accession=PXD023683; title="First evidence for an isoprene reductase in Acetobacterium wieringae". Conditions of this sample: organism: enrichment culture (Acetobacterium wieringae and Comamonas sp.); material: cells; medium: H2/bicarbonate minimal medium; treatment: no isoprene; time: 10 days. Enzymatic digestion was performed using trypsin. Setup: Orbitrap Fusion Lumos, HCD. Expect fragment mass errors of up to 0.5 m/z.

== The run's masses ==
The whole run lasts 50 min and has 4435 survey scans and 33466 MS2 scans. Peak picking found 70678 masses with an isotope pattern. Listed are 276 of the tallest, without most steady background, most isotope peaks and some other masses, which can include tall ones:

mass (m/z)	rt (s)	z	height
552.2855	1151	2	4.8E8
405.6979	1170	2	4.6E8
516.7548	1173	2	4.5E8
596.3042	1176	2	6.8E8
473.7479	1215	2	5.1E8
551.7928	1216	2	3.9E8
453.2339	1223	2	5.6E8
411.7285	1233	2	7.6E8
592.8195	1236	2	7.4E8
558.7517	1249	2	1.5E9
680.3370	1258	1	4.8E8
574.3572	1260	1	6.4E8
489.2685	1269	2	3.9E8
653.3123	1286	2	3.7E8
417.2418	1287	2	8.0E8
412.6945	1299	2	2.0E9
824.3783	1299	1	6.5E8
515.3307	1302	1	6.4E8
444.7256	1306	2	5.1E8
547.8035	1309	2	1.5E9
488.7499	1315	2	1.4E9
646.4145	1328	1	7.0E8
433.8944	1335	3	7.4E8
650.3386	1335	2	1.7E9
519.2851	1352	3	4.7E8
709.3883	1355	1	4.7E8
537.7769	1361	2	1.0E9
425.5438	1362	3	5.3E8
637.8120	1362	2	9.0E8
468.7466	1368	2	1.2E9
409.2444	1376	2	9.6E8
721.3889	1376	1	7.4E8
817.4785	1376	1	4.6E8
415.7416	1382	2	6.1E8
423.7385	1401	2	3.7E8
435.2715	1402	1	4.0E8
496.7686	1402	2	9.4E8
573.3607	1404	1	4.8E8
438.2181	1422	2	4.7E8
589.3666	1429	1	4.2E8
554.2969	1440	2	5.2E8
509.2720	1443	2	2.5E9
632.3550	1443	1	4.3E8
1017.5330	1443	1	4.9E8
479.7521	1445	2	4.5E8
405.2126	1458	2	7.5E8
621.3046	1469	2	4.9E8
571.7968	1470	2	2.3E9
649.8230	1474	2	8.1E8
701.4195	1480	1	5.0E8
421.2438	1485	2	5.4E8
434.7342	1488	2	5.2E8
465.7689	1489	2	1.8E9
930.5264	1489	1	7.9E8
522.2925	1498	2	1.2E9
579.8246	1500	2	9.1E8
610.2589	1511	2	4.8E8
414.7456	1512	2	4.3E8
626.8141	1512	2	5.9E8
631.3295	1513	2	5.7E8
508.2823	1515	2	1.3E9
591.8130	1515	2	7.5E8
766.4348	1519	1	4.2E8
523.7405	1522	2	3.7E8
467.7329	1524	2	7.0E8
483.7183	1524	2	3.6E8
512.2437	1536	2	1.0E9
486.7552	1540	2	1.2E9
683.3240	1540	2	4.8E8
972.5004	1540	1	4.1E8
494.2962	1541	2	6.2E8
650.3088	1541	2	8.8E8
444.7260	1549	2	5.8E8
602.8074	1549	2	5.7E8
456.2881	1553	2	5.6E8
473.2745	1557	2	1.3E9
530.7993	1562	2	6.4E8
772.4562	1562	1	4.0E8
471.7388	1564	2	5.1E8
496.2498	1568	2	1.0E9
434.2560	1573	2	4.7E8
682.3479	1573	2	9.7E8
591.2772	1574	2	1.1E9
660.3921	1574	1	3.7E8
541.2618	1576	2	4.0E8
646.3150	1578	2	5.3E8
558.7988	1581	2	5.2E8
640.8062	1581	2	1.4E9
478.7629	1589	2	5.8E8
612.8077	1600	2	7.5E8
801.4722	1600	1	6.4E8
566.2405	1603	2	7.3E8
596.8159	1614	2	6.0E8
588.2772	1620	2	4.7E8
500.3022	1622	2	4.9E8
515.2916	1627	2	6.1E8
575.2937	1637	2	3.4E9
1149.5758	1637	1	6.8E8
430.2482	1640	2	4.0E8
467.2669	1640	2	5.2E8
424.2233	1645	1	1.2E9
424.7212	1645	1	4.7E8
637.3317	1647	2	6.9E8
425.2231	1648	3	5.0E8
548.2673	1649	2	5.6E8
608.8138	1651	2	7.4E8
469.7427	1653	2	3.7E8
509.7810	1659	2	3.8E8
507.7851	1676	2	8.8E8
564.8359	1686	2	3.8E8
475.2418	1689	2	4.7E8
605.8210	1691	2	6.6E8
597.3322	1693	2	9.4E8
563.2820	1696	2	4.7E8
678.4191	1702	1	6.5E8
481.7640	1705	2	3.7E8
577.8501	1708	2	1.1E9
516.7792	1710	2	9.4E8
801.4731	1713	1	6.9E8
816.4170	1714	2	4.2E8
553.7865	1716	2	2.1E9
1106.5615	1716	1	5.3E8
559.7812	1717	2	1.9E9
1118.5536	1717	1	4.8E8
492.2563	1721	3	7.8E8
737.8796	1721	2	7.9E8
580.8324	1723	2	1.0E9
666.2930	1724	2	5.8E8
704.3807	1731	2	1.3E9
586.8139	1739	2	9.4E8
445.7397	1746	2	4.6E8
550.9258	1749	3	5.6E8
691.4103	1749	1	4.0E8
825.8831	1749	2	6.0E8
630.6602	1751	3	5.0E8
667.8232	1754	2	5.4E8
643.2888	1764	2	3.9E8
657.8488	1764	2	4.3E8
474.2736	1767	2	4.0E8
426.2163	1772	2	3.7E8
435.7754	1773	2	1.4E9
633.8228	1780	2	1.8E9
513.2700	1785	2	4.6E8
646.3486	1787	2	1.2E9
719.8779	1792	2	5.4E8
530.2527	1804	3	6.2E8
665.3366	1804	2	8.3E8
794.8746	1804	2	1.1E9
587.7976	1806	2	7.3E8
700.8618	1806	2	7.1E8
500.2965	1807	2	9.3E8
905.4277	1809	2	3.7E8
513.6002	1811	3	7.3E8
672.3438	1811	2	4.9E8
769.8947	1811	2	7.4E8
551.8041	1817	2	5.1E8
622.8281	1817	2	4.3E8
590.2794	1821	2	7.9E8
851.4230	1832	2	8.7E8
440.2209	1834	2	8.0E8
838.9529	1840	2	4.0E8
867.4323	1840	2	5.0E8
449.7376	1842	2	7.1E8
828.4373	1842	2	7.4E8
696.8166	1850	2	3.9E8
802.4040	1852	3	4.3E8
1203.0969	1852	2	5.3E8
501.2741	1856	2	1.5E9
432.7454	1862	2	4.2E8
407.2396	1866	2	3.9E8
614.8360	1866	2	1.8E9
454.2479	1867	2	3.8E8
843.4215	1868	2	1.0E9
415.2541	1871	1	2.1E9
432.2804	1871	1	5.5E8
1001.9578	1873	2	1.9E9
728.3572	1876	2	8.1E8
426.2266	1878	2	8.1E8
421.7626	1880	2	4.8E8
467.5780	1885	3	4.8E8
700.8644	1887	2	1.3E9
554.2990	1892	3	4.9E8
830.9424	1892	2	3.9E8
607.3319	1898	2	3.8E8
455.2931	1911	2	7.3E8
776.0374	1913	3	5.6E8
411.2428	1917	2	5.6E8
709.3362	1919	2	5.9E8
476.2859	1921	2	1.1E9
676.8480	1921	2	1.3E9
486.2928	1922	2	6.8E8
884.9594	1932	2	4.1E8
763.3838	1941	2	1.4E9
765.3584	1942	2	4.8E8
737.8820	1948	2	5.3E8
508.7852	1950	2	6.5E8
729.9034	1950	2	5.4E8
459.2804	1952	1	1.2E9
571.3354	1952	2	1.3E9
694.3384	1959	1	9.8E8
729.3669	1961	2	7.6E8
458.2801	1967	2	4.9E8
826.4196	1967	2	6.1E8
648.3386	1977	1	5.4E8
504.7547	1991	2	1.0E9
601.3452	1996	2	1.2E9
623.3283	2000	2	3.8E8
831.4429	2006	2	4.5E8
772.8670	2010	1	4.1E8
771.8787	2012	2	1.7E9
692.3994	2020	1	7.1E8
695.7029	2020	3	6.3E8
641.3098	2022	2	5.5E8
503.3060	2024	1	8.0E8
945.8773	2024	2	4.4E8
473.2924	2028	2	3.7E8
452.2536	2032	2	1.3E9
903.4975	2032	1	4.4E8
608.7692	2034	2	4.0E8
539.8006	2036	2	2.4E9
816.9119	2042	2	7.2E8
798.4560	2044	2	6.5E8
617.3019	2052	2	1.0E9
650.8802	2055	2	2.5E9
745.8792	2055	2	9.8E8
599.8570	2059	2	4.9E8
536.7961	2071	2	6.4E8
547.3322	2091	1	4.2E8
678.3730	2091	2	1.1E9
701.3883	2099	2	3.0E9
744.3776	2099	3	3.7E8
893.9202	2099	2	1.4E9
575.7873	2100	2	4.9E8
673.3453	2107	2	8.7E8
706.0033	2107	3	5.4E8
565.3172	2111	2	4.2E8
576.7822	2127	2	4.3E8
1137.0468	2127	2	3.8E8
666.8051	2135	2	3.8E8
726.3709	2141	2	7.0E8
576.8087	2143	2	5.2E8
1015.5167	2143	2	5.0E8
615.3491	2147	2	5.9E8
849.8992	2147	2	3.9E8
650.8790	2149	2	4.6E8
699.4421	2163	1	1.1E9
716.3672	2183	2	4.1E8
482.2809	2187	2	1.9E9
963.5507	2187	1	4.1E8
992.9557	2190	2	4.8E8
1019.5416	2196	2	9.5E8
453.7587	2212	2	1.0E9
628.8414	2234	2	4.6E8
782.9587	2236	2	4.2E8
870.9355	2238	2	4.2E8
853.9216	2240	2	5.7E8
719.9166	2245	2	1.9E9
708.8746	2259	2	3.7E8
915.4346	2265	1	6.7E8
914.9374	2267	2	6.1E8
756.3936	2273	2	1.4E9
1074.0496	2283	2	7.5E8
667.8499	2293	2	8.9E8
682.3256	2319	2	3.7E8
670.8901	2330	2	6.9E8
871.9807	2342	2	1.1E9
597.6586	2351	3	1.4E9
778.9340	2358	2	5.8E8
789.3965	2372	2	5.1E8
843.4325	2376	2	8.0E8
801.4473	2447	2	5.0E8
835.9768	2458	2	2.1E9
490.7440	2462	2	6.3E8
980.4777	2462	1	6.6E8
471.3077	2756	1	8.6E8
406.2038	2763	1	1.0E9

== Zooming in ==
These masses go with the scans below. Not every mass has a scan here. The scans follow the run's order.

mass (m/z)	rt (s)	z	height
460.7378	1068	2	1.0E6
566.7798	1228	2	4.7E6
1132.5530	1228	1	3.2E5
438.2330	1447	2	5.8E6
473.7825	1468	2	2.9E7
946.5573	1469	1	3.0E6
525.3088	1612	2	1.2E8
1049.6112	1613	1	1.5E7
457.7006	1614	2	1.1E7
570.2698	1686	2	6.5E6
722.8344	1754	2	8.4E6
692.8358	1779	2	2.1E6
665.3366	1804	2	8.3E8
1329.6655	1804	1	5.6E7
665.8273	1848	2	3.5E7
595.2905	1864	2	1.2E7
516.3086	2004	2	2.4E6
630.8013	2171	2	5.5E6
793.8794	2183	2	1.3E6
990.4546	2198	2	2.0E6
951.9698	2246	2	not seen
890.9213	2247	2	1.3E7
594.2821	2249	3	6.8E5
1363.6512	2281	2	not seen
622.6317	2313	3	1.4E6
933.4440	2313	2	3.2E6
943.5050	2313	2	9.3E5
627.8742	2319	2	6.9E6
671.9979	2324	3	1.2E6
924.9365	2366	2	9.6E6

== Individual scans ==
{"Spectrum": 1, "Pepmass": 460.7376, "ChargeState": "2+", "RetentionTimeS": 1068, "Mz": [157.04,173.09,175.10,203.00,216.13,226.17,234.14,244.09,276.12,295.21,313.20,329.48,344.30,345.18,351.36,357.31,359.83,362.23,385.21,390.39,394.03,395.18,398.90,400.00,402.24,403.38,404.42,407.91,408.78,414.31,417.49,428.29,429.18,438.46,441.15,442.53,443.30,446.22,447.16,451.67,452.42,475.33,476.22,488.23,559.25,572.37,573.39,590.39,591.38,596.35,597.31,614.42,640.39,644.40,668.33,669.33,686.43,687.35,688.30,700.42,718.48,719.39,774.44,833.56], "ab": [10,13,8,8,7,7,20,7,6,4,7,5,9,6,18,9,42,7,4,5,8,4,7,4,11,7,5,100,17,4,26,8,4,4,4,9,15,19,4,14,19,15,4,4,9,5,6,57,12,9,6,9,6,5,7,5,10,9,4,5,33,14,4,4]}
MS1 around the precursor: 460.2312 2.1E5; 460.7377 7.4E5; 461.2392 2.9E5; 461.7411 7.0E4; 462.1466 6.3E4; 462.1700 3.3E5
Sequence: SDKDIQSK
Chance of being right: 95%
Peak annotations: 175.10 -> a2; 216.13 -> y2-H2O; 234.14 -> y2; 313.20 -> b3-H2O; 344.30 -> b6^2 or y3-H2O; 359.83 -> y6^2; 362.23 -> y3; 417.49 -> y7^2; 428.29 -> b4-H2O; 446.22 -> b4; 447.16 -> b4 isotope; 451.67 -> precursor-H2O^2; 475.33 -> y4; 476.22 -> y4 isotope; 559.25 -> b5; 572.37 -> y5-H2O; 573.39 -> y5-NH3; 590.39 -> y5; 591.38 -> y5 isotope; 700.42 -> y6-H2O; 718.48 -> y6; 719.39 -> y6 isotope; 774.44 -> b7; 833.56 -> y7

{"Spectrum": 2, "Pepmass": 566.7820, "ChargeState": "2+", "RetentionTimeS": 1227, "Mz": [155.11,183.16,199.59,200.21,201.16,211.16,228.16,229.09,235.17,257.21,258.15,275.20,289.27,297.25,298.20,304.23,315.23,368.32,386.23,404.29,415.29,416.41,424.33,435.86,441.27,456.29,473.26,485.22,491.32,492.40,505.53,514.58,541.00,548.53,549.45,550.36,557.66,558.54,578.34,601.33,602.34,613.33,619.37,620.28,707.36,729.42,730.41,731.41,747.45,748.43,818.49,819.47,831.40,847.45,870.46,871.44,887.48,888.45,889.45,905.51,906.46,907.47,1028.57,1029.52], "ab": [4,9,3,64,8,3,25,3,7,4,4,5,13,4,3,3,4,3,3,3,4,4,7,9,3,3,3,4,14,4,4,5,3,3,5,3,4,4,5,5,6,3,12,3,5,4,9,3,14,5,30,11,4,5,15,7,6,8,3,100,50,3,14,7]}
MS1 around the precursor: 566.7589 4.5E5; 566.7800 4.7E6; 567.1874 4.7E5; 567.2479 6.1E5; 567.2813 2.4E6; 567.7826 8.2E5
Sequence: NLSAQQSEQK
Chance of being right: 99%
Peak annotations: 200.21 -> a2; 211.16 -> b2-NH3; 228.16 -> b2; 257.21 -> y2-H2O; 275.20 -> y2; 297.25 -> b3-H2O; 315.23 -> b3; 368.32 -> b4-H2O; 404.29 -> y3; 473.26 -> y4-H2O; 491.32 -> y4; 492.40 -> y4 isotope; 601.33 -> y5-H2O; 602.34 -> y5-NH3; 619.37 -> y5; 620.28 -> y5 isotope; 730.41 -> y6-NH3; 731.41 -> y6-NH3 isotope; 747.45 -> y6; 748.43 -> y6 isotope; 818.49 -> y7; 819.47 -> y7 isotope; 887.48 -> y8-H2O; 888.45 -> y8-NH3; 889.45 -> y8-NH3 isotope; 905.51 -> y8; 906.46 -> y8 isotope

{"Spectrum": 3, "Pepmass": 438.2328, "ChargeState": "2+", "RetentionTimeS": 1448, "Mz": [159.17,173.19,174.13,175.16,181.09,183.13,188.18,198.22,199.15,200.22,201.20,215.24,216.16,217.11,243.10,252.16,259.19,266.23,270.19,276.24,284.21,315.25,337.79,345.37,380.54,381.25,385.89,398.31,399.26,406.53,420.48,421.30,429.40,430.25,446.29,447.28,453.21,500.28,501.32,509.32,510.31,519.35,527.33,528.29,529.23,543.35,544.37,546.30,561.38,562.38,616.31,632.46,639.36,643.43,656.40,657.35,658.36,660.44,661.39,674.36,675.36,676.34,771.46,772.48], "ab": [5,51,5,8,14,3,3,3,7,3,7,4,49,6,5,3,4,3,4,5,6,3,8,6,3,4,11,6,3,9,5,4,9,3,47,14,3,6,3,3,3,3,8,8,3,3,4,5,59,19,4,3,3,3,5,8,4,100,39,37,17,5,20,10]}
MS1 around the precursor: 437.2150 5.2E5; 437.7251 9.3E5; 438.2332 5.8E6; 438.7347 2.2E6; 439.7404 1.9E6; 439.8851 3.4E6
Sequence: SQVDGLTR
Chance of being right: 99%
Peak annotations: 175.16 -> y1; 188.18 -> a2; 198.22 -> b2-H2O; 199.15 -> b2-NH3; 216.16 -> b2; 259.19 -> y2-NH3; 276.24 -> y2; 315.25 -> b3; 385.89 -> y7-H2O^2; 429.40 -> precursor-H2O^2; 446.29 -> y4; 447.28 -> y4 isotope; 543.35 -> y5-H2O; 544.37 -> y5-NH3; 561.38 -> y5; 562.38 -> y5 isotope; 643.43 -> y6-NH3; 660.44 -> y6; 661.39 -> y6 isotope; 771.46 -> y7-NH3; 772.48 -> y7-NH3 isotope

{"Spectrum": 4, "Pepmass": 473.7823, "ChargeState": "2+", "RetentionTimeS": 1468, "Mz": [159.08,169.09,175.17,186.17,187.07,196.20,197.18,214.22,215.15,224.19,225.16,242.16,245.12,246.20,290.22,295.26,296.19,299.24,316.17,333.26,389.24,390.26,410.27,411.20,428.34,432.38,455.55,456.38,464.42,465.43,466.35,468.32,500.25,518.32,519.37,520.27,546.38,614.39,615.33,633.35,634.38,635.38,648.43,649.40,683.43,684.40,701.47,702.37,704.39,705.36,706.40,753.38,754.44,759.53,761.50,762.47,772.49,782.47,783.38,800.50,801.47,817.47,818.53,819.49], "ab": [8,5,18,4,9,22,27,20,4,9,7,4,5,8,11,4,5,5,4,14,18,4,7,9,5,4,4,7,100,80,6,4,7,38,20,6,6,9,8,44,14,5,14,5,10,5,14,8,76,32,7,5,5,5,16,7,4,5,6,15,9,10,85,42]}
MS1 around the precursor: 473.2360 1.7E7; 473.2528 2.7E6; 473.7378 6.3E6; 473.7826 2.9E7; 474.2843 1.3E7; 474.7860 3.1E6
Sequence: KGLESVSVK
Chance of being right: 99%
Peak annotations: 169.09 -> b2-NH3; 186.17 -> b2; 246.20 -> y2; 299.24 -> b3; 333.26 -> y3; 410.27 -> b4-H2O; 411.20 -> b4-NH3; 428.34 -> b4; 432.38 -> y4; 464.42 -> precursor-H2O^2; 519.37 -> y5; 520.27 -> y5 isotope; 614.39 -> b6; 648.43 -> y6; 649.40 -> y6 isotope; 683.43 -> b7-H2O; 701.47 -> b7; 702.37 -> b7 isotope; 761.50 -> y7; 762.47 -> y7 isotope; 772.49 -> a8; 782.47 -> b8-H2O; 783.38 -> b8-NH3; 800.50 -> b8; 818.53 -> y8; 819.49 -> y8 isotope

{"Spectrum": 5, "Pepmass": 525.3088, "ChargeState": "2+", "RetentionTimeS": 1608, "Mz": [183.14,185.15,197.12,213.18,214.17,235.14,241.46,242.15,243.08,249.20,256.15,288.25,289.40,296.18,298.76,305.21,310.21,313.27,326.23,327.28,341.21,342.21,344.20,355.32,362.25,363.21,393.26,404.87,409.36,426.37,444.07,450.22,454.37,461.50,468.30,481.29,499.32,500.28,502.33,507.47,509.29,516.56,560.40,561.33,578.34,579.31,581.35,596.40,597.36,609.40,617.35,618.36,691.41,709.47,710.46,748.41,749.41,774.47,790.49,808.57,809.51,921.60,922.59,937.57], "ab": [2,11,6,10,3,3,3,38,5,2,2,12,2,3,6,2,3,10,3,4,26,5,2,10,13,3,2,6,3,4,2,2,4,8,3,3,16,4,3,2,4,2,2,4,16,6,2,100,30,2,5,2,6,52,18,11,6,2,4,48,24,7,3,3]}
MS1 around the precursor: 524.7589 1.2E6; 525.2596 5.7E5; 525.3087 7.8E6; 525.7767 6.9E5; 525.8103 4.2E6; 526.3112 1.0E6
Sequence: GAIVLPHGTGK
Chance of being right: 99%
Peak annotations: 242.15 -> b3; 288.25 -> y3-NH3; 305.21 -> y3; 313.27 -> a4; 341.21 -> b4; 344.20 -> y4-H2O; 355.32 -> y7^2; 362.25 -> y4; 363.21 -> y4 isotope; 426.37 -> a5; 454.37 -> b5; 481.29 -> y5-H2O; 499.32 -> y5; 500.28 -> y5 isotope; 578.34 -> y6-H2O; 596.40 -> y6; 597.36 -> y6 isotope; 691.41 -> y7-H2O; 709.47 -> y7; 710.46 -> y7 isotope; 790.49 -> y8-H2O; 808.57 -> y8; 809.51 -> y8 isotope; 921.60 -> y9; 922.59 -> y9 isotope

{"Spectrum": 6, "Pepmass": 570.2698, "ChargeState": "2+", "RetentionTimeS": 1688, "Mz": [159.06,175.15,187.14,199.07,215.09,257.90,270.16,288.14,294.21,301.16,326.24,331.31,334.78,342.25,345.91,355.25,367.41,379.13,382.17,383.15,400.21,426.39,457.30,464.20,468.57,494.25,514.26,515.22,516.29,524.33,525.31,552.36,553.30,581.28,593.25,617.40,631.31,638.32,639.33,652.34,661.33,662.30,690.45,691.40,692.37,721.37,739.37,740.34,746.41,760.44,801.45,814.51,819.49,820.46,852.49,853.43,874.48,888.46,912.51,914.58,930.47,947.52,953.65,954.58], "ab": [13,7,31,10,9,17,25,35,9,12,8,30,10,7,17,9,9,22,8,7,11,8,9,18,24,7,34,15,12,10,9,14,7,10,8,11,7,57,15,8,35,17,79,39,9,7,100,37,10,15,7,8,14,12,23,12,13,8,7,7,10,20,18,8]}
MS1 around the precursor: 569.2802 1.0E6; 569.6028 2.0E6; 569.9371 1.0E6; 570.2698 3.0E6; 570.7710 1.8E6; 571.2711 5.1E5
Sequence: GETLTGSDFGR
Chance of being right: 99%
Peak annotations: 159.06 -> a2; 175.15 -> y1; 187.14 -> b2; 215.09 -> y2-NH3; 270.16 -> b3-H2O; 288.14 -> b3; 379.13 -> y3; 494.25 -> y4; 581.28 -> y5; 638.32 -> y6; 639.33 -> y6 isotope; 721.37 -> y7-H2O; 739.37 -> y7; 740.34 -> y7 isotope; 852.49 -> y8; 853.43 -> y8 isotope; 947.52 -> b10-H2O

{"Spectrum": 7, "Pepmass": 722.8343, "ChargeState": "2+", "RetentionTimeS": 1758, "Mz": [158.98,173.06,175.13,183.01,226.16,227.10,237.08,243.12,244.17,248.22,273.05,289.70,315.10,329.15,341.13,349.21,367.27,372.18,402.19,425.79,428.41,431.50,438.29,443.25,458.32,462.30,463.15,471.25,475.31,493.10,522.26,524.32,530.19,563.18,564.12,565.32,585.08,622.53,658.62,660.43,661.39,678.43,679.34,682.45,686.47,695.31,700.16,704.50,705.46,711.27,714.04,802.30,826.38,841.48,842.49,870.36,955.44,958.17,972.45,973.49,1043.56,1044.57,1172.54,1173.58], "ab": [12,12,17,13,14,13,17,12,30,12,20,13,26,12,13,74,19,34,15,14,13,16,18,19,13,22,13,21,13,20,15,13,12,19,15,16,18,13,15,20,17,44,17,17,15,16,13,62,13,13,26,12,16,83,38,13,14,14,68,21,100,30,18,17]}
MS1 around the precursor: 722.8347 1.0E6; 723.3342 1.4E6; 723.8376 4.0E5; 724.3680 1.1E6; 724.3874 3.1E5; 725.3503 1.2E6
Sequence: SANEAMYDTITTK
Chance of being right: 99%
Peak annotations: 158.98 -> b2; 248.22 -> y2; 273.05 -> b3; 349.21 -> y3; 402.19 -> b4; 462.30 -> y4; 522.26 -> y9^2; 678.43 -> y6; 714.04 -> precursor-H2O^2; 841.48 -> y7; 842.49 -> y7 isotope; 972.45 -> y8; 973.49 -> y8 isotope; 1043.56 -> y9; 1044.57 -> y9 isotope; 1172.54 -> y10

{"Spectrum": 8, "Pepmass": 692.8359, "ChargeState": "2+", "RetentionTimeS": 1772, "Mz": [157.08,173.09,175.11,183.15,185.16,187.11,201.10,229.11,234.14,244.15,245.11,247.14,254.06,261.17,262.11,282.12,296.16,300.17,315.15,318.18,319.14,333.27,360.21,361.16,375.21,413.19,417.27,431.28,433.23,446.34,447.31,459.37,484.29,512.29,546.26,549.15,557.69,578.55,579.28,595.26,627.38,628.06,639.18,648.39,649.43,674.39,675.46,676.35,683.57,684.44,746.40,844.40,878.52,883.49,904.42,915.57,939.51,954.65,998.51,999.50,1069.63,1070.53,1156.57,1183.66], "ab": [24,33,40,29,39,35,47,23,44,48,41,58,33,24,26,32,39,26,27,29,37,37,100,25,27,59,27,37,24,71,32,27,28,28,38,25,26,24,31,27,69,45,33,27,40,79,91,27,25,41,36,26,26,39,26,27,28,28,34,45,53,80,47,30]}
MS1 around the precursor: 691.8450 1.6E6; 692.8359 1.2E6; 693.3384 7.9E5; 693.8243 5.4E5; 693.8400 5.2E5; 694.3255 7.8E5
Sequence: MPSDAHATQWLK
Chance of being right: 98%
Peak annotations: 201.10 -> a2; 229.11 -> b2; 413.19 -> b4-H2O; 431.28 -> b4; 446.34 -> y3; 484.29 -> b5-H2O; 627.38 -> y11^2; 639.18 -> b6; 675.46 -> y5; 676.35 -> y5 isotope; 746.40 -> y6; 883.49 -> y7; 939.51 -> b9; 954.65 -> y8; 1069.63 -> y9; 1156.57 -> y10

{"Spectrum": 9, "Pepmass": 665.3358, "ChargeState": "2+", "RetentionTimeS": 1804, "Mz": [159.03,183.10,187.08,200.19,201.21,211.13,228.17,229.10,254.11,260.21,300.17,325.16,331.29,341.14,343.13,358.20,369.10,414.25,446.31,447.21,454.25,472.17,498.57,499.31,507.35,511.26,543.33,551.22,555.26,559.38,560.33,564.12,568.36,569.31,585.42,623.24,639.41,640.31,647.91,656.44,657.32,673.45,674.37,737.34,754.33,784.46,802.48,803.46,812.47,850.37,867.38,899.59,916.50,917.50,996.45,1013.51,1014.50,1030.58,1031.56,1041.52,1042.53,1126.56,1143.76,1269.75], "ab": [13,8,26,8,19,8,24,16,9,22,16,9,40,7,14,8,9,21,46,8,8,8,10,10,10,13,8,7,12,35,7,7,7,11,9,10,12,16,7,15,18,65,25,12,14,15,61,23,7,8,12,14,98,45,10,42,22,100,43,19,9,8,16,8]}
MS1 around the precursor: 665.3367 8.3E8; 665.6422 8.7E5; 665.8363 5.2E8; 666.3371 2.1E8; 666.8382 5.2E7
Sequence: ADLNNENLDALK
Chance of being right: 99%
Peak annotations: 159.03 -> a2; 187.08 -> b2; 260.21 -> y2; 300.17 -> b3; 331.29 -> y3; 414.25 -> b4; 446.31 -> y4; 447.21 -> y4 isotope; 511.26 -> b5-NH3; 559.38 -> y5; 560.33 -> y5 isotope; 639.41 -> b6-H2O; 640.31 -> b6-NH3; 657.32 -> b6; 673.45 -> y6; 674.37 -> y6 isotope; 754.33 -> b7-NH3; 784.46 -> y7-H2O; 802.48 -> y7; 803.46 -> y7 isotope; 867.38 -> b8-NH3; 916.50 -> y8; 917.50 -> y8 isotope; 1013.51 -> y9-NH3; 1014.50 -> y9-NH3 isotope; 1030.58 -> y9; 1031.56 -> y9 isotope; 1143.76 -> y10

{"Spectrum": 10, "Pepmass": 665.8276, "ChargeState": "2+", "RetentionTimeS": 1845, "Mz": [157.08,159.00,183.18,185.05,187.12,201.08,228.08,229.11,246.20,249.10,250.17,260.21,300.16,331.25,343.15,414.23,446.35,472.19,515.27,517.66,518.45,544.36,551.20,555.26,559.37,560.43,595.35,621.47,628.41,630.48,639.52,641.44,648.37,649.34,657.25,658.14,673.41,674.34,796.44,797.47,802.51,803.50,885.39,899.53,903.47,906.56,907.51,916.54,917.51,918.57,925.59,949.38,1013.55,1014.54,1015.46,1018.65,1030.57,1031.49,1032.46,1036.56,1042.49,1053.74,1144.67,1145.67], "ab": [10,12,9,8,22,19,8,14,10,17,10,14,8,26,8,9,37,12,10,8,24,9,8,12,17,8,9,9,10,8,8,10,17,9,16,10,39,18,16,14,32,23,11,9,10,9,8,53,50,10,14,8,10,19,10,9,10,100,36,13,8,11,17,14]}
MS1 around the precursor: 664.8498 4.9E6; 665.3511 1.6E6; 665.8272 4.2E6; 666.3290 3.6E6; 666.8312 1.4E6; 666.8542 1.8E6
Sequence: ADLNN[+0.9840]ENLDALK
Chance of being right: 40%
Next best: ADLNNEN[+0.9840]LDALK, 30%; ADLN[+0.9840]NENLDALK, 25%
Peak annotations under the best match: 187.12 -> b2; 260.21 -> y2; 300.16 -> b3; 331.25 -> y3; 414.23 -> b4; 446.35 -> y4; 559.37 -> y5; 560.43 -> y5 isotope; 630.48 -> y11^2; 673.41 -> y6; 674.34 -> y6 isotope; 802.51 -> y7; 885.39 -> b8; 899.53 -> y8-H2O; 917.51 -> y8; 918.57 -> y8 isotope; 1013.55 -> y9-H2O; 1014.54 -> y9-NH3; 1015.46 -> y9-NH3 isotope; 1031.49 -> y9; 1032.46 -> y9 isotope; 1144.67 -> y10; 1145.67 -> y10 isotope

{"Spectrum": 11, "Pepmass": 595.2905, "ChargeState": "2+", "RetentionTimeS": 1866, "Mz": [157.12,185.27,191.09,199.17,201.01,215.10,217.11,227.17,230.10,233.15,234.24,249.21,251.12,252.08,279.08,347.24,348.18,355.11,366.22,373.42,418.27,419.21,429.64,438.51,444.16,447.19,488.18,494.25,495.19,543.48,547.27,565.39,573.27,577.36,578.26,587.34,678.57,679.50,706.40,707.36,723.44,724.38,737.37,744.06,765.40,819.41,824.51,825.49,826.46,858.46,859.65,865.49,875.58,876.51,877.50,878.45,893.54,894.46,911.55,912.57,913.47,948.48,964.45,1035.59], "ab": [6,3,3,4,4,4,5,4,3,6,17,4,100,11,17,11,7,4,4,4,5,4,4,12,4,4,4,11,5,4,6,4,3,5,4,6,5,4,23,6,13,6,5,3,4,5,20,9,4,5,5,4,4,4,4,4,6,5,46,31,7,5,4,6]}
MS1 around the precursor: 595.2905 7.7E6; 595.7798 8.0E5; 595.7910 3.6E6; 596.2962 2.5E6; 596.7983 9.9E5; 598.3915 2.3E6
Sequence: DYSTQTFLSK
Chance of being right: 90%
Peak annotations: 217.11 -> y2-NH3; 234.24 -> y2; 251.12 -> a2; 279.08 -> b2; 347.24 -> y3; 366.22 -> b3; 494.25 -> y4; 706.40 -> y6-NH3; 707.36 -> y6-NH3 isotope; 723.44 -> y6; 724.38 -> y6 isotope; 824.51 -> y7; 825.49 -> y7 isotope; 893.54 -> y8-H2O; 911.55 -> y8; 912.57 -> y8 isotope

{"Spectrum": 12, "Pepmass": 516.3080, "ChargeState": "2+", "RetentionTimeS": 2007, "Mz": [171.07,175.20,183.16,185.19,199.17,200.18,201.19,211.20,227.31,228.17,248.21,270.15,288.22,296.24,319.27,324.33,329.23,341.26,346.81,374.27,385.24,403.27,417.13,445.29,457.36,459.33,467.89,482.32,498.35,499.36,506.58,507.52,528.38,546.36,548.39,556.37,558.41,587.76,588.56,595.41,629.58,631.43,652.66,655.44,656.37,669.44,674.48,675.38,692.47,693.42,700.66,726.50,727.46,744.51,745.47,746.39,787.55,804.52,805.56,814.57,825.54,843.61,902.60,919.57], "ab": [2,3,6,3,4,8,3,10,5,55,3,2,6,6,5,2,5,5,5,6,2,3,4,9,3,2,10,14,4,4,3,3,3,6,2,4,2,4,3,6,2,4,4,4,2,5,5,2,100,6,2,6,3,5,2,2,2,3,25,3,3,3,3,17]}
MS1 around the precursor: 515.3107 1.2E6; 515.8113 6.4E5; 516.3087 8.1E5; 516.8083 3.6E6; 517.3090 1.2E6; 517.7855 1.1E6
Sequence: LLLTSTDLR
Chance of being right: 99%
Peak annotations: 175.20 -> y1; 199.17 -> a2; 227.31 -> b2; 288.22 -> y2; 528.38 -> b5; 629.58 -> b6; 674.48 -> y6-H2O; 692.47 -> y6; 693.42 -> y6 isotope; 726.50 -> b7-H2O; 727.46 -> b7-H2O isotope; 744.51 -> b7; 745.47 -> b7 isotope; 787.55 -> y7-H2O; 805.56 -> y7

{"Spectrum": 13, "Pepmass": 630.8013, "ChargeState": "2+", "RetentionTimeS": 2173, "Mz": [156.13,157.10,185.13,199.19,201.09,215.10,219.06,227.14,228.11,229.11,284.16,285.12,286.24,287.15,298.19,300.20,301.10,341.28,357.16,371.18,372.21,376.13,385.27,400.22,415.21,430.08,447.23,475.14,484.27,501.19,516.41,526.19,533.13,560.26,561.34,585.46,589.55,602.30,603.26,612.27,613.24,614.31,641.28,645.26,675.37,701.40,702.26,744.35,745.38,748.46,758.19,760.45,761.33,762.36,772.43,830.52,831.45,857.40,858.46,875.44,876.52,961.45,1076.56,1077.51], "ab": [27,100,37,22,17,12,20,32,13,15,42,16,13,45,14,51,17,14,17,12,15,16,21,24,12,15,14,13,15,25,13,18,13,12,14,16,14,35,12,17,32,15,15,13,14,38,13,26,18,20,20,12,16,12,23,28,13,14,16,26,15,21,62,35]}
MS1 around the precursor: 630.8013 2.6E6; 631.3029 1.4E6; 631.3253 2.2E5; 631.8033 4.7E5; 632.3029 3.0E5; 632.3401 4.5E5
Sequence: AIDMEVTTLMH
Chance of being right: 99%
Peak annotations: 156.13 -> y1; 157.10 -> a2; 185.13 -> b2; 287.15 -> y2; 300.20 -> b3; 400.22 -> y3; 501.19 -> y4; 560.26 -> b5; 602.30 -> y5; 603.26 -> y5 isotope; 641.28 -> b6-H2O; 701.40 -> y6; 702.26 -> y6 isotope; 760.45 -> b7; 830.52 -> y7; 831.45 -> y7 isotope; 961.45 -> y8; 1076.56 -> y9; 1077.51 -> y9 isotope

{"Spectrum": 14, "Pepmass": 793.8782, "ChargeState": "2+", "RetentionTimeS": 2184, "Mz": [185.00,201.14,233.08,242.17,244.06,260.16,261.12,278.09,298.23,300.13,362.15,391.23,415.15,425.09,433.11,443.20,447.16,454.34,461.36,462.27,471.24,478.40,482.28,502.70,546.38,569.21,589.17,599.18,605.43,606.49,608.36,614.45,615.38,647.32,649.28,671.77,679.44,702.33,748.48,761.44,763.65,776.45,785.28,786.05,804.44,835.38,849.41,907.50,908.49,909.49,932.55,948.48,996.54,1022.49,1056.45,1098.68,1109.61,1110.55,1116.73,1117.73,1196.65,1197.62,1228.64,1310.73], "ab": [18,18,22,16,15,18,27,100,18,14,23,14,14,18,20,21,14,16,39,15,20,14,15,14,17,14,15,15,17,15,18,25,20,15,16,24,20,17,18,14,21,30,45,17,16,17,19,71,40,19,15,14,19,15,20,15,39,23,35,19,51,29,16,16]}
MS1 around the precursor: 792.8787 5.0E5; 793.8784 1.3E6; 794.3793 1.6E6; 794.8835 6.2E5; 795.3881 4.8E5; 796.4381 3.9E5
Sequence: YNLSSDPMAFVTNK
Chance of being right: 99%
Peak annotations: 260.16 -> b2-H2O; 261.12 -> b2-NH3 or y2; 278.09 -> b2; 362.15 -> y3; 391.23 -> b3; 454.34 -> y8^2; 461.36 -> y4; 462.27 -> y4 isotope; 478.40 -> b4; 608.36 -> y5; 679.44 -> y6; 785.28 -> precursor-H2O^2; 907.50 -> y8; 1022.49 -> y9; 1109.61 -> y10; 1110.55 -> y10 isotope; 1196.65 -> y11; 1197.62 -> y11 isotope

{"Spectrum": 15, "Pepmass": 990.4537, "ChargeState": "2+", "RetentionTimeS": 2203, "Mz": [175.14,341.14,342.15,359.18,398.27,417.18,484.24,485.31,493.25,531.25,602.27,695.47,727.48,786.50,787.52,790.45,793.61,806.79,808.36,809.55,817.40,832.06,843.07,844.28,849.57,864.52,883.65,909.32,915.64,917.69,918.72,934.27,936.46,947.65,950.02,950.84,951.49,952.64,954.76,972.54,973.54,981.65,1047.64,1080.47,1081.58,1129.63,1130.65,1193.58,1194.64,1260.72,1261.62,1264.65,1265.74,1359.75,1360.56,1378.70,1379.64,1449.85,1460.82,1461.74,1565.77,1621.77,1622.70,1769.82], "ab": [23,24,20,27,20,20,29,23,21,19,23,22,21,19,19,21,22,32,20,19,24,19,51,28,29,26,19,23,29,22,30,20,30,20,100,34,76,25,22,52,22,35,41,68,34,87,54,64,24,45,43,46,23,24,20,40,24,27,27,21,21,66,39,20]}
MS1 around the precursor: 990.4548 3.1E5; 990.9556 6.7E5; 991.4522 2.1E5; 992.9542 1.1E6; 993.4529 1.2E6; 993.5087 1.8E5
Sequence: NPFGDANALESGGNFQWR
Chance of being right: 99%
Peak annotations: 175.14 -> y1; 341.14 -> b3-H2O; 359.18 -> b3; 398.27 -> b4-H2O; 531.25 -> b5; 602.27 -> b6; 790.45 -> y6-NH3; 864.52 -> y7; 951.49 -> y8; 952.64 -> y8 isotope; 981.65 -> precursor-H2O^2; 1080.47 -> y9; 1081.58 -> y9 isotope; 1193.58 -> y10; 1194.64 -> y10 isotope; 1264.65 -> y11; 1265.74 -> y11 isotope; 1378.70 -> y12; 1379.64 -> y12 isotope; 1449.85 -> y13; 1621.77 -> y15; 1622.70 -> y15 isotope

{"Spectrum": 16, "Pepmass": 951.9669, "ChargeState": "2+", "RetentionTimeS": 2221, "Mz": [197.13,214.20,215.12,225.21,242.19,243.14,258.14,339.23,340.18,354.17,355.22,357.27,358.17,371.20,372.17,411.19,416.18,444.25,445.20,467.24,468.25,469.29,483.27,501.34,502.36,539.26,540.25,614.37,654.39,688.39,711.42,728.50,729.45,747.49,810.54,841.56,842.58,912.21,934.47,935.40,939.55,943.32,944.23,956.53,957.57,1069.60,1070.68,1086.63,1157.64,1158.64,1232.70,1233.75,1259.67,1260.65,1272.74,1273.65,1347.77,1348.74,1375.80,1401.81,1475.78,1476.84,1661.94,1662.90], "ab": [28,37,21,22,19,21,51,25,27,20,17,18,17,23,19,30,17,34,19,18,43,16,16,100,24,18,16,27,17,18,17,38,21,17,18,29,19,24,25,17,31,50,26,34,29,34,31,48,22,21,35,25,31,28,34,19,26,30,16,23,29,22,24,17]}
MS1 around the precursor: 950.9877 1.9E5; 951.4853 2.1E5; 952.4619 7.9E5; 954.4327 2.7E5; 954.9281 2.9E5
Sequence: QLDAGADYLDLNIGPAEK
Chance of being right: 90%
Peak annotations: 214.20 -> a2; 225.21 -> b2-NH3; 242.19 -> b2; 258.14 -> y2-H2O; 339.23 -> b3-H2O; 340.18 -> b3-NH3; 357.27 -> b3; 411.19 -> b4-NH3; 444.25 -> y4; 467.24 -> b5-H2O; 468.25 -> b5-NH3; 469.29 -> b5-NH3 isotope; 483.27 -> y5-H2O; 501.34 -> y5; 502.36 -> y5 isotope; 539.26 -> b6-NH3; 614.37 -> y6; 654.39 -> b7-NH3; 711.42 -> y7-NH3; 728.50 -> y7; 729.45 -> y7 isotope; 841.56 -> y8; 842.58 -> y8 isotope; 939.55 -> y9-NH3; 943.32 -> precursor-H2O^2; 956.53 -> y9; 1069.60 -> y10; 1157.64 -> b11-H2O; 1232.70 -> y11; 1233.75 -> y11 isotope; 1347.77 -> y12; 1401.81 -> y13-NH3; 1475.78 -> y14; 1476.84 -> y14 isotope; 1661.94 -> y16; 1662.90 -> y16 isotope

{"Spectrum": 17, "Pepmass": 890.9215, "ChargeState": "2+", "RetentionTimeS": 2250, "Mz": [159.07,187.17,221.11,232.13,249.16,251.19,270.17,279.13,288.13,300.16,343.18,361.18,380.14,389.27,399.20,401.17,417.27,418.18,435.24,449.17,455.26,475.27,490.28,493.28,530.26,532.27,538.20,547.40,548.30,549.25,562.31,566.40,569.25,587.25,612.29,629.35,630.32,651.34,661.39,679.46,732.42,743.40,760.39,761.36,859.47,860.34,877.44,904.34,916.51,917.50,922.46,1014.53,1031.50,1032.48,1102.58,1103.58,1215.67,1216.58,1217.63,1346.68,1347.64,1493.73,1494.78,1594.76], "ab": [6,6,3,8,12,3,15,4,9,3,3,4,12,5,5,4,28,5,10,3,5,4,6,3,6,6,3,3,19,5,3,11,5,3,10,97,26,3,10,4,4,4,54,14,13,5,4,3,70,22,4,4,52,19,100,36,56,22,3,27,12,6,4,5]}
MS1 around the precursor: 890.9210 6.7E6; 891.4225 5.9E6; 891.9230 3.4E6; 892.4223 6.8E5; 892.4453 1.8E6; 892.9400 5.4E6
Sequence: SVTFMIADGVMPGNEGR
Chance of being right: 99%
Peak annotations: 159.07 -> a2; 187.17 -> b2; 232.13 -> y2; 270.17 -> b3-H2O; 288.13 -> b3; 343.18 -> y3-H2O; 361.18 -> y3; 417.27 -> b4-H2O; 418.18 -> b4-H2O isotope; 435.24 -> b4; 475.27 -> y4; 532.27 -> y5; 548.30 -> b5-H2O; 566.40 -> b5; 612.29 -> y6-NH3; 629.35 -> y6; 630.32 -> y6 isotope; 651.34 -> a6; 661.39 -> b6-H2O; 679.46 -> b6; 732.42 -> b7-H2O; 743.40 -> y7-NH3; 760.39 -> y7; 761.36 -> y7 isotope; 859.47 -> y8; 860.34 -> y8 isotope; 904.34 -> b9-H2O; 916.51 -> y9; 917.50 -> y9 isotope; 922.46 -> b9; 1014.53 -> y10-NH3; 1031.50 -> y10; 1032.48 -> y10 isotope; 1102.58 -> y11; 1103.58 -> y11 isotope; 1215.67 -> y12; 1216.58 -> y12 isotope; 1346.68 -> y13; 1347.64 -> y13 isotope; 1493.73 -> y14; 1494.78 -> y14 isotope; 1594.76 -> y15

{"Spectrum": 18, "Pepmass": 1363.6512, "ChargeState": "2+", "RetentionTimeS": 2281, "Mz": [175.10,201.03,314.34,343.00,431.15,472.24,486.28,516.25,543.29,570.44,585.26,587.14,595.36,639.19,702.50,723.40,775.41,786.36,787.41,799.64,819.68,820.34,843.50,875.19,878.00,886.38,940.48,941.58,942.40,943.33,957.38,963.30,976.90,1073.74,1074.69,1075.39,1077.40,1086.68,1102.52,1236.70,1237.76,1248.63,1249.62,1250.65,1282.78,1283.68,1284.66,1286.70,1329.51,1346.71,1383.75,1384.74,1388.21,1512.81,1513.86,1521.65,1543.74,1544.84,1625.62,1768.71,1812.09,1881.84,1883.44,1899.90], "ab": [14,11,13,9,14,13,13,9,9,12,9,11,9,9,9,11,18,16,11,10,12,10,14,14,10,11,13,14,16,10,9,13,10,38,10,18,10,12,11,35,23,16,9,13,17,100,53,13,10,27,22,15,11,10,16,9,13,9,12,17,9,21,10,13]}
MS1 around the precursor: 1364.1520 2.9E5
Sequence: AIEAAEAATSADIEGQLQAYYEQQR
Chance of being right: 90%
Peak annotations: 175.10 -> y1; 314.34 -> b3; 431.15 -> y3; 543.29 -> y4-NH3; 585.26 -> b6; 723.40 -> y5; 886.38 -> y6; 940.48 -> y7-NH3; 957.38 -> y7; 1383.75 -> y11; 1384.74 -> y11 isotope; 1512.81 -> y12; 1625.62 -> y13; 1812.09 -> y15; 1881.84 -> y16-NH3

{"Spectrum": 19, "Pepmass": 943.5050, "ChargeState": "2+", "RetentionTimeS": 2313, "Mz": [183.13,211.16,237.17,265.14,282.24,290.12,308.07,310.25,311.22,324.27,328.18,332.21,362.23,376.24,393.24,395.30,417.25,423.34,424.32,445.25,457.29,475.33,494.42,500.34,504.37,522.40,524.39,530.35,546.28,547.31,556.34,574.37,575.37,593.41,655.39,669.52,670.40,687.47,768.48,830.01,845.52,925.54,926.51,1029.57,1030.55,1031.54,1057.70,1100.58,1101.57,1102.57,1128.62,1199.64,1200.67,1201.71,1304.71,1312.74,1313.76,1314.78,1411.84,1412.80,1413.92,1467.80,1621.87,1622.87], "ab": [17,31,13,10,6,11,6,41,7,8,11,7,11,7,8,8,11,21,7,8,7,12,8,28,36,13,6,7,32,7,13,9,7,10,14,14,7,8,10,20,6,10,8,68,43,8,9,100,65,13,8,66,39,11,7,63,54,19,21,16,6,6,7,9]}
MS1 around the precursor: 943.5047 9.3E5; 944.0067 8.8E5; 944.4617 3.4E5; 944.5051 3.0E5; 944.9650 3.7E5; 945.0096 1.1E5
Sequence: TYPLVLVASPALDENQR
Chance of being right: 99%
Peak annotations: 237.17 -> a2; 265.14 -> b2; 362.23 -> b3; 417.25 -> y3; 457.29 -> b4-H2O; 475.33 -> b4; 546.28 -> y4; 547.31 -> y4 isotope; 556.34 -> b5-H2O; 574.37 -> b5; 669.52 -> b6-H2O; 687.47 -> b6; 768.48 -> b7-H2O; 845.52 -> y7; 925.54 -> y8-NH3; 1029.57 -> y9; 1030.55 -> y9 isotope; 1100.58 -> y10; 1101.57 -> y10 isotope; 1199.64 -> y11; 1200.67 -> y11 isotope; 1312.74 -> y12; 1313.76 -> y12 isotope; 1411.84 -> y13; 1412.80 -> y13 isotope; 1621.87 -> y15

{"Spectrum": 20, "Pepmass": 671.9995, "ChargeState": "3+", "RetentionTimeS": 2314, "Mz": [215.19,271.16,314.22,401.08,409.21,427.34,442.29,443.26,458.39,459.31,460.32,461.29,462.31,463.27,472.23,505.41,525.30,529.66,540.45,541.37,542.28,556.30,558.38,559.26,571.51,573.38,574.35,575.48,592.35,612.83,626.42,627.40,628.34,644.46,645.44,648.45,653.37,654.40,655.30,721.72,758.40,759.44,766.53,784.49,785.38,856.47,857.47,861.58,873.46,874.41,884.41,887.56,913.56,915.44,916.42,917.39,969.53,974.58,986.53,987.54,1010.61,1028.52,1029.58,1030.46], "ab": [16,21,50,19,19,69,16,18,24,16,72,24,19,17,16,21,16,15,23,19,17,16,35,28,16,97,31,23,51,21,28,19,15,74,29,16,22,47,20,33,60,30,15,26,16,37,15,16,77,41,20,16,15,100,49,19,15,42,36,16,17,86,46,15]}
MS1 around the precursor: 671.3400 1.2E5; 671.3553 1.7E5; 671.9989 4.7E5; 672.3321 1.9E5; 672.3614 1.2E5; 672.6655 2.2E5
Sequence: DPIHYTGMILDNALNNGR
Chance of being right: 99%
Peak annotations: 215.19 -> y2-NH3; 442.29 -> y4-H2O; 443.26 -> y4-NH3; 458.39 -> b8^2; 460.32 -> y4; 461.29 -> y4 isotope; 556.30 -> y5-NH3; 571.51 -> b10^2; 573.38 -> y5; 574.35 -> y5 isotope; 626.42 -> b5 or y6-H2O; 644.46 -> y6 or y12^2; 721.72 -> b13^2; 758.40 -> y7; 759.44 -> y7 isotope; 784.49 -> b7; 785.38 -> b7 isotope; 873.46 -> y8; 874.41 -> y8 isotope; 915.44 -> b8; 916.42 -> b8 isotope; 969.53 -> y9-NH3; 986.53 -> y9; 987.54 -> y9 isotope; 1028.52 -> b9; 1029.58 -> b9 isotope

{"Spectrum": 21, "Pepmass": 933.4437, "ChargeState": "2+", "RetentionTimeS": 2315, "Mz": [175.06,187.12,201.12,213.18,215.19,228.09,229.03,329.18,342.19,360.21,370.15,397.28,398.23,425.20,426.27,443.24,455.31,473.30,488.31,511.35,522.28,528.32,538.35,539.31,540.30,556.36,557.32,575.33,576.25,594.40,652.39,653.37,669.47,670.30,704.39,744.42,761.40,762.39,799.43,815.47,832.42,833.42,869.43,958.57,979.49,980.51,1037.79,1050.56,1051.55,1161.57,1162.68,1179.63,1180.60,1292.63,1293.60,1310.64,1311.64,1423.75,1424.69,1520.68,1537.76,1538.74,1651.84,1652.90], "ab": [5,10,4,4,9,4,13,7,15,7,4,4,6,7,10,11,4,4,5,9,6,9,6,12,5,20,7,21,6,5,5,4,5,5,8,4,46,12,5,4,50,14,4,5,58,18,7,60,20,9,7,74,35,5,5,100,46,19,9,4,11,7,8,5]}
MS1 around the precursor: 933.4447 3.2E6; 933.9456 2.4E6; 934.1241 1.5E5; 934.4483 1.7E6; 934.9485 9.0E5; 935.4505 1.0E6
Sequence: TLNNLMEAFAGESQANR
Chance of being right: 99%
Peak annotations: 175.06 -> y1; 187.12 -> a2; 215.19 -> b2; 329.18 -> b3; 342.19 -> y3-H2O; 360.21 -> y3; 425.20 -> b4-H2O; 426.27 -> b4-NH3; 443.24 -> b4; 488.31 -> y4; 528.32 -> a5; 538.35 -> b5-H2O; 539.31 -> b5-NH3; 540.30 -> b5-NH3 isotope; 556.36 -> b5; 575.33 -> y5; 576.25 -> y5 isotope; 669.47 -> b6-H2O; 670.30 -> b6-NH3; 704.39 -> y6; 744.42 -> y7-NH3; 761.40 -> y7; 762.39 -> y7 isotope; 799.43 -> b7-NH3; 815.47 -> y8-NH3; 832.42 -> y8; 833.42 -> y8 isotope; 869.43 -> b8-H2O; 979.49 -> y9; 980.51 -> y9 isotope; 1050.56 -> y10; 1051.55 -> y10 isotope; 1161.57 -> y11-H2O; 1179.63 -> y11; 1180.60 -> y11 isotope; 1292.63 -> y12-H2O; 1293.60 -> y12-NH3; 1310.64 -> y12; 1311.64 -> y12 isotope; 1423.75 -> y13; 1424.69 -> y13 isotope; 1520.68 -> y14-NH3; 1537.76 -> y14; 1538.74 -> y14 isotope; 1651.84 -> y15; 1652.90 -> y15 isotope

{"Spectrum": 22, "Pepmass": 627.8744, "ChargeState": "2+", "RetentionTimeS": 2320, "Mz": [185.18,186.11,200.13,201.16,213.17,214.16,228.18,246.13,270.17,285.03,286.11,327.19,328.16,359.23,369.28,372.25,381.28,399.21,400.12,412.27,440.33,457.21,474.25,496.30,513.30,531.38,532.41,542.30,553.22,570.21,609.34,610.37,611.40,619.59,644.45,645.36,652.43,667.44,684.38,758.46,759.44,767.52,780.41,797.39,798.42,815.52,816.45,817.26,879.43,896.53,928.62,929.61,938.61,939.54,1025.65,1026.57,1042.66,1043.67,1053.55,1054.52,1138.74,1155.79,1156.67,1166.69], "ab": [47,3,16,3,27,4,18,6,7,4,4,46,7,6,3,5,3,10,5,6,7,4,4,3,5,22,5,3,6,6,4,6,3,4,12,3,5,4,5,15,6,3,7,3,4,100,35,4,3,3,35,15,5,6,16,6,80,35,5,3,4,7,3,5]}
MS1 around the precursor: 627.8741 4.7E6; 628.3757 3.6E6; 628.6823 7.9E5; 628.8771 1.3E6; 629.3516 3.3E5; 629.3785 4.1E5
Sequence: VLNLGNLGDIVK
Chance of being right: 99%
Peak annotations: 185.18 -> a2; 213.17 -> b2; 228.18 -> y2-H2O; 246.13 -> y2; 327.19 -> b3; 359.23 -> y3; 399.21 -> y8-H2O^2; 412.27 -> a4; 440.33 -> b4; 474.25 -> y4; 531.38 -> y5; 532.41 -> y5 isotope; 611.40 -> b6; 644.45 -> y6; 645.36 -> y6 isotope; 758.46 -> y7; 759.44 -> y7 isotope; 798.42 -> y8-NH3; 815.52 -> y8; 816.45 -> y8 isotope; 879.43 -> b9-NH3; 896.53 -> b9; 928.62 -> y9; 929.61 -> y9 isotope; 1025.65 -> y10-NH3; 1026.57 -> y10-NH3 isotope; 1042.66 -> y10; 1043.67 -> y10 isotope; 1138.74 -> y11-NH3; 1155.79 -> y11; 1156.67 -> y11 isotope

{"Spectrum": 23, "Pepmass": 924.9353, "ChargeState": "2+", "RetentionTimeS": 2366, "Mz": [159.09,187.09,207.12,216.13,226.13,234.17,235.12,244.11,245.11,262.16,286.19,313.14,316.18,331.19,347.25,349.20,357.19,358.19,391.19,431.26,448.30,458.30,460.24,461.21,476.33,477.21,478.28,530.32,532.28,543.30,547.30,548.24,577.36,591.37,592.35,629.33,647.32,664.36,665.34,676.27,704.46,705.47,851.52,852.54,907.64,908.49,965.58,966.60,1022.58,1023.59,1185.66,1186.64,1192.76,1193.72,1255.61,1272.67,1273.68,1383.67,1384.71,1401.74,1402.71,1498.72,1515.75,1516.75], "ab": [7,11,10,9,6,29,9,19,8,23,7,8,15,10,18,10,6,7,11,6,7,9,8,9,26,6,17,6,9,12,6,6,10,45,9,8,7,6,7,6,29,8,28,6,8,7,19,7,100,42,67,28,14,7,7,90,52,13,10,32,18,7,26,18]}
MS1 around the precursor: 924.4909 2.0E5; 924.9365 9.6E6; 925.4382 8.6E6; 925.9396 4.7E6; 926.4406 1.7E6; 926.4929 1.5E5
Sequence: VSFNESYGNFIDELSK
Chance of being right: 99%
Peak annotations: 159.09 -> a2; 187.09 -> b2; 216.13 -> y2-H2O; 234.17 -> y2; 316.18 -> b3-H2O; 347.25 -> y3; 431.26 -> b4-NH3; 448.30 -> b4; 458.30 -> y4-H2O; 476.33 -> y4; 477.21 -> y4 isotope; 577.36 -> b5; 591.37 -> y5; 592.35 -> y5 isotope; 647.32 -> b6-NH3; 664.36 -> b6; 704.46 -> y6; 705.47 -> y6 isotope; 851.52 -> y7; 852.54 -> y7 isotope; 965.58 -> y8; 966.60 -> y8 isotope; 1022.58 -> y9; 1023.59 -> y9 isotope; 1185.66 -> y10; 1186.64 -> y10 isotope; 1255.61 -> y11-NH3; 1272.67 -> y11; 1273.68 -> y11 isotope; 1383.67 -> y12-H2O; 1401.74 -> y12; 1402.71 -> y12 isotope; 1498.72 -> y13-NH3; 1515.75 -> y13; 1516.75 -> y13 isotope

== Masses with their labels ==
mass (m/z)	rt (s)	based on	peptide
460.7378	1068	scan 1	SDKDIQSK
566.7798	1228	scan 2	NLSAQQSEQK
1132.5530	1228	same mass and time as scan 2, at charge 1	NLSAQQSEQK
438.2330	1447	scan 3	SQVDGLTR
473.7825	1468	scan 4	KGLESVSVK
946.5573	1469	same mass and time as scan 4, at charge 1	KGLESVSVK
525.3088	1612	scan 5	GAIVLPHGTGK
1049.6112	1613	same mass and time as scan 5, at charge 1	GAIVLPHGTGK
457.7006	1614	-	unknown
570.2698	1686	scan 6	GETLTGSDFGR
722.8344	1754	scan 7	SANEAMYDTITTK
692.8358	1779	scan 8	MPSDAHATQWLK
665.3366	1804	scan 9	ADLNNENLDALK
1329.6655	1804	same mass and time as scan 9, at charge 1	ADLNNENLDALK
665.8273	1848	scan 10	ADLNN[+0.9840]ENLDALK (site uncertain)
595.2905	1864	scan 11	DYSTQTFLSK
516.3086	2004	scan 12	LLLTSTDLR
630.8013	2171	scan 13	AIDMEVTTLMH
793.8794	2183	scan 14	YNLSSDPMAFVTNK
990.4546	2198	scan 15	NPFGDANALESGGNFQWR
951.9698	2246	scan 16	QLDAGADYLDLNIGPAEK
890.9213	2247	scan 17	SVTFMIADGVMPGNEGR
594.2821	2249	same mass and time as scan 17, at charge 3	SVTFMIADGVMPGNEGR
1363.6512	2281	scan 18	AIEAAEAATSADIEGQLQAYYEQQR
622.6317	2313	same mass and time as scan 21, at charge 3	TLNNLMEAFAGESQANR
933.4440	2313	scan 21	TLNNLMEAFAGESQANR
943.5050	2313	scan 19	TYPLVLVASPALDENQR
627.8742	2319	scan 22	VLNLGNLGDIVK
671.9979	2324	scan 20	DPIHYTGMILDNALNNGR
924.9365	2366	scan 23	VSFNESYGNFIDELSK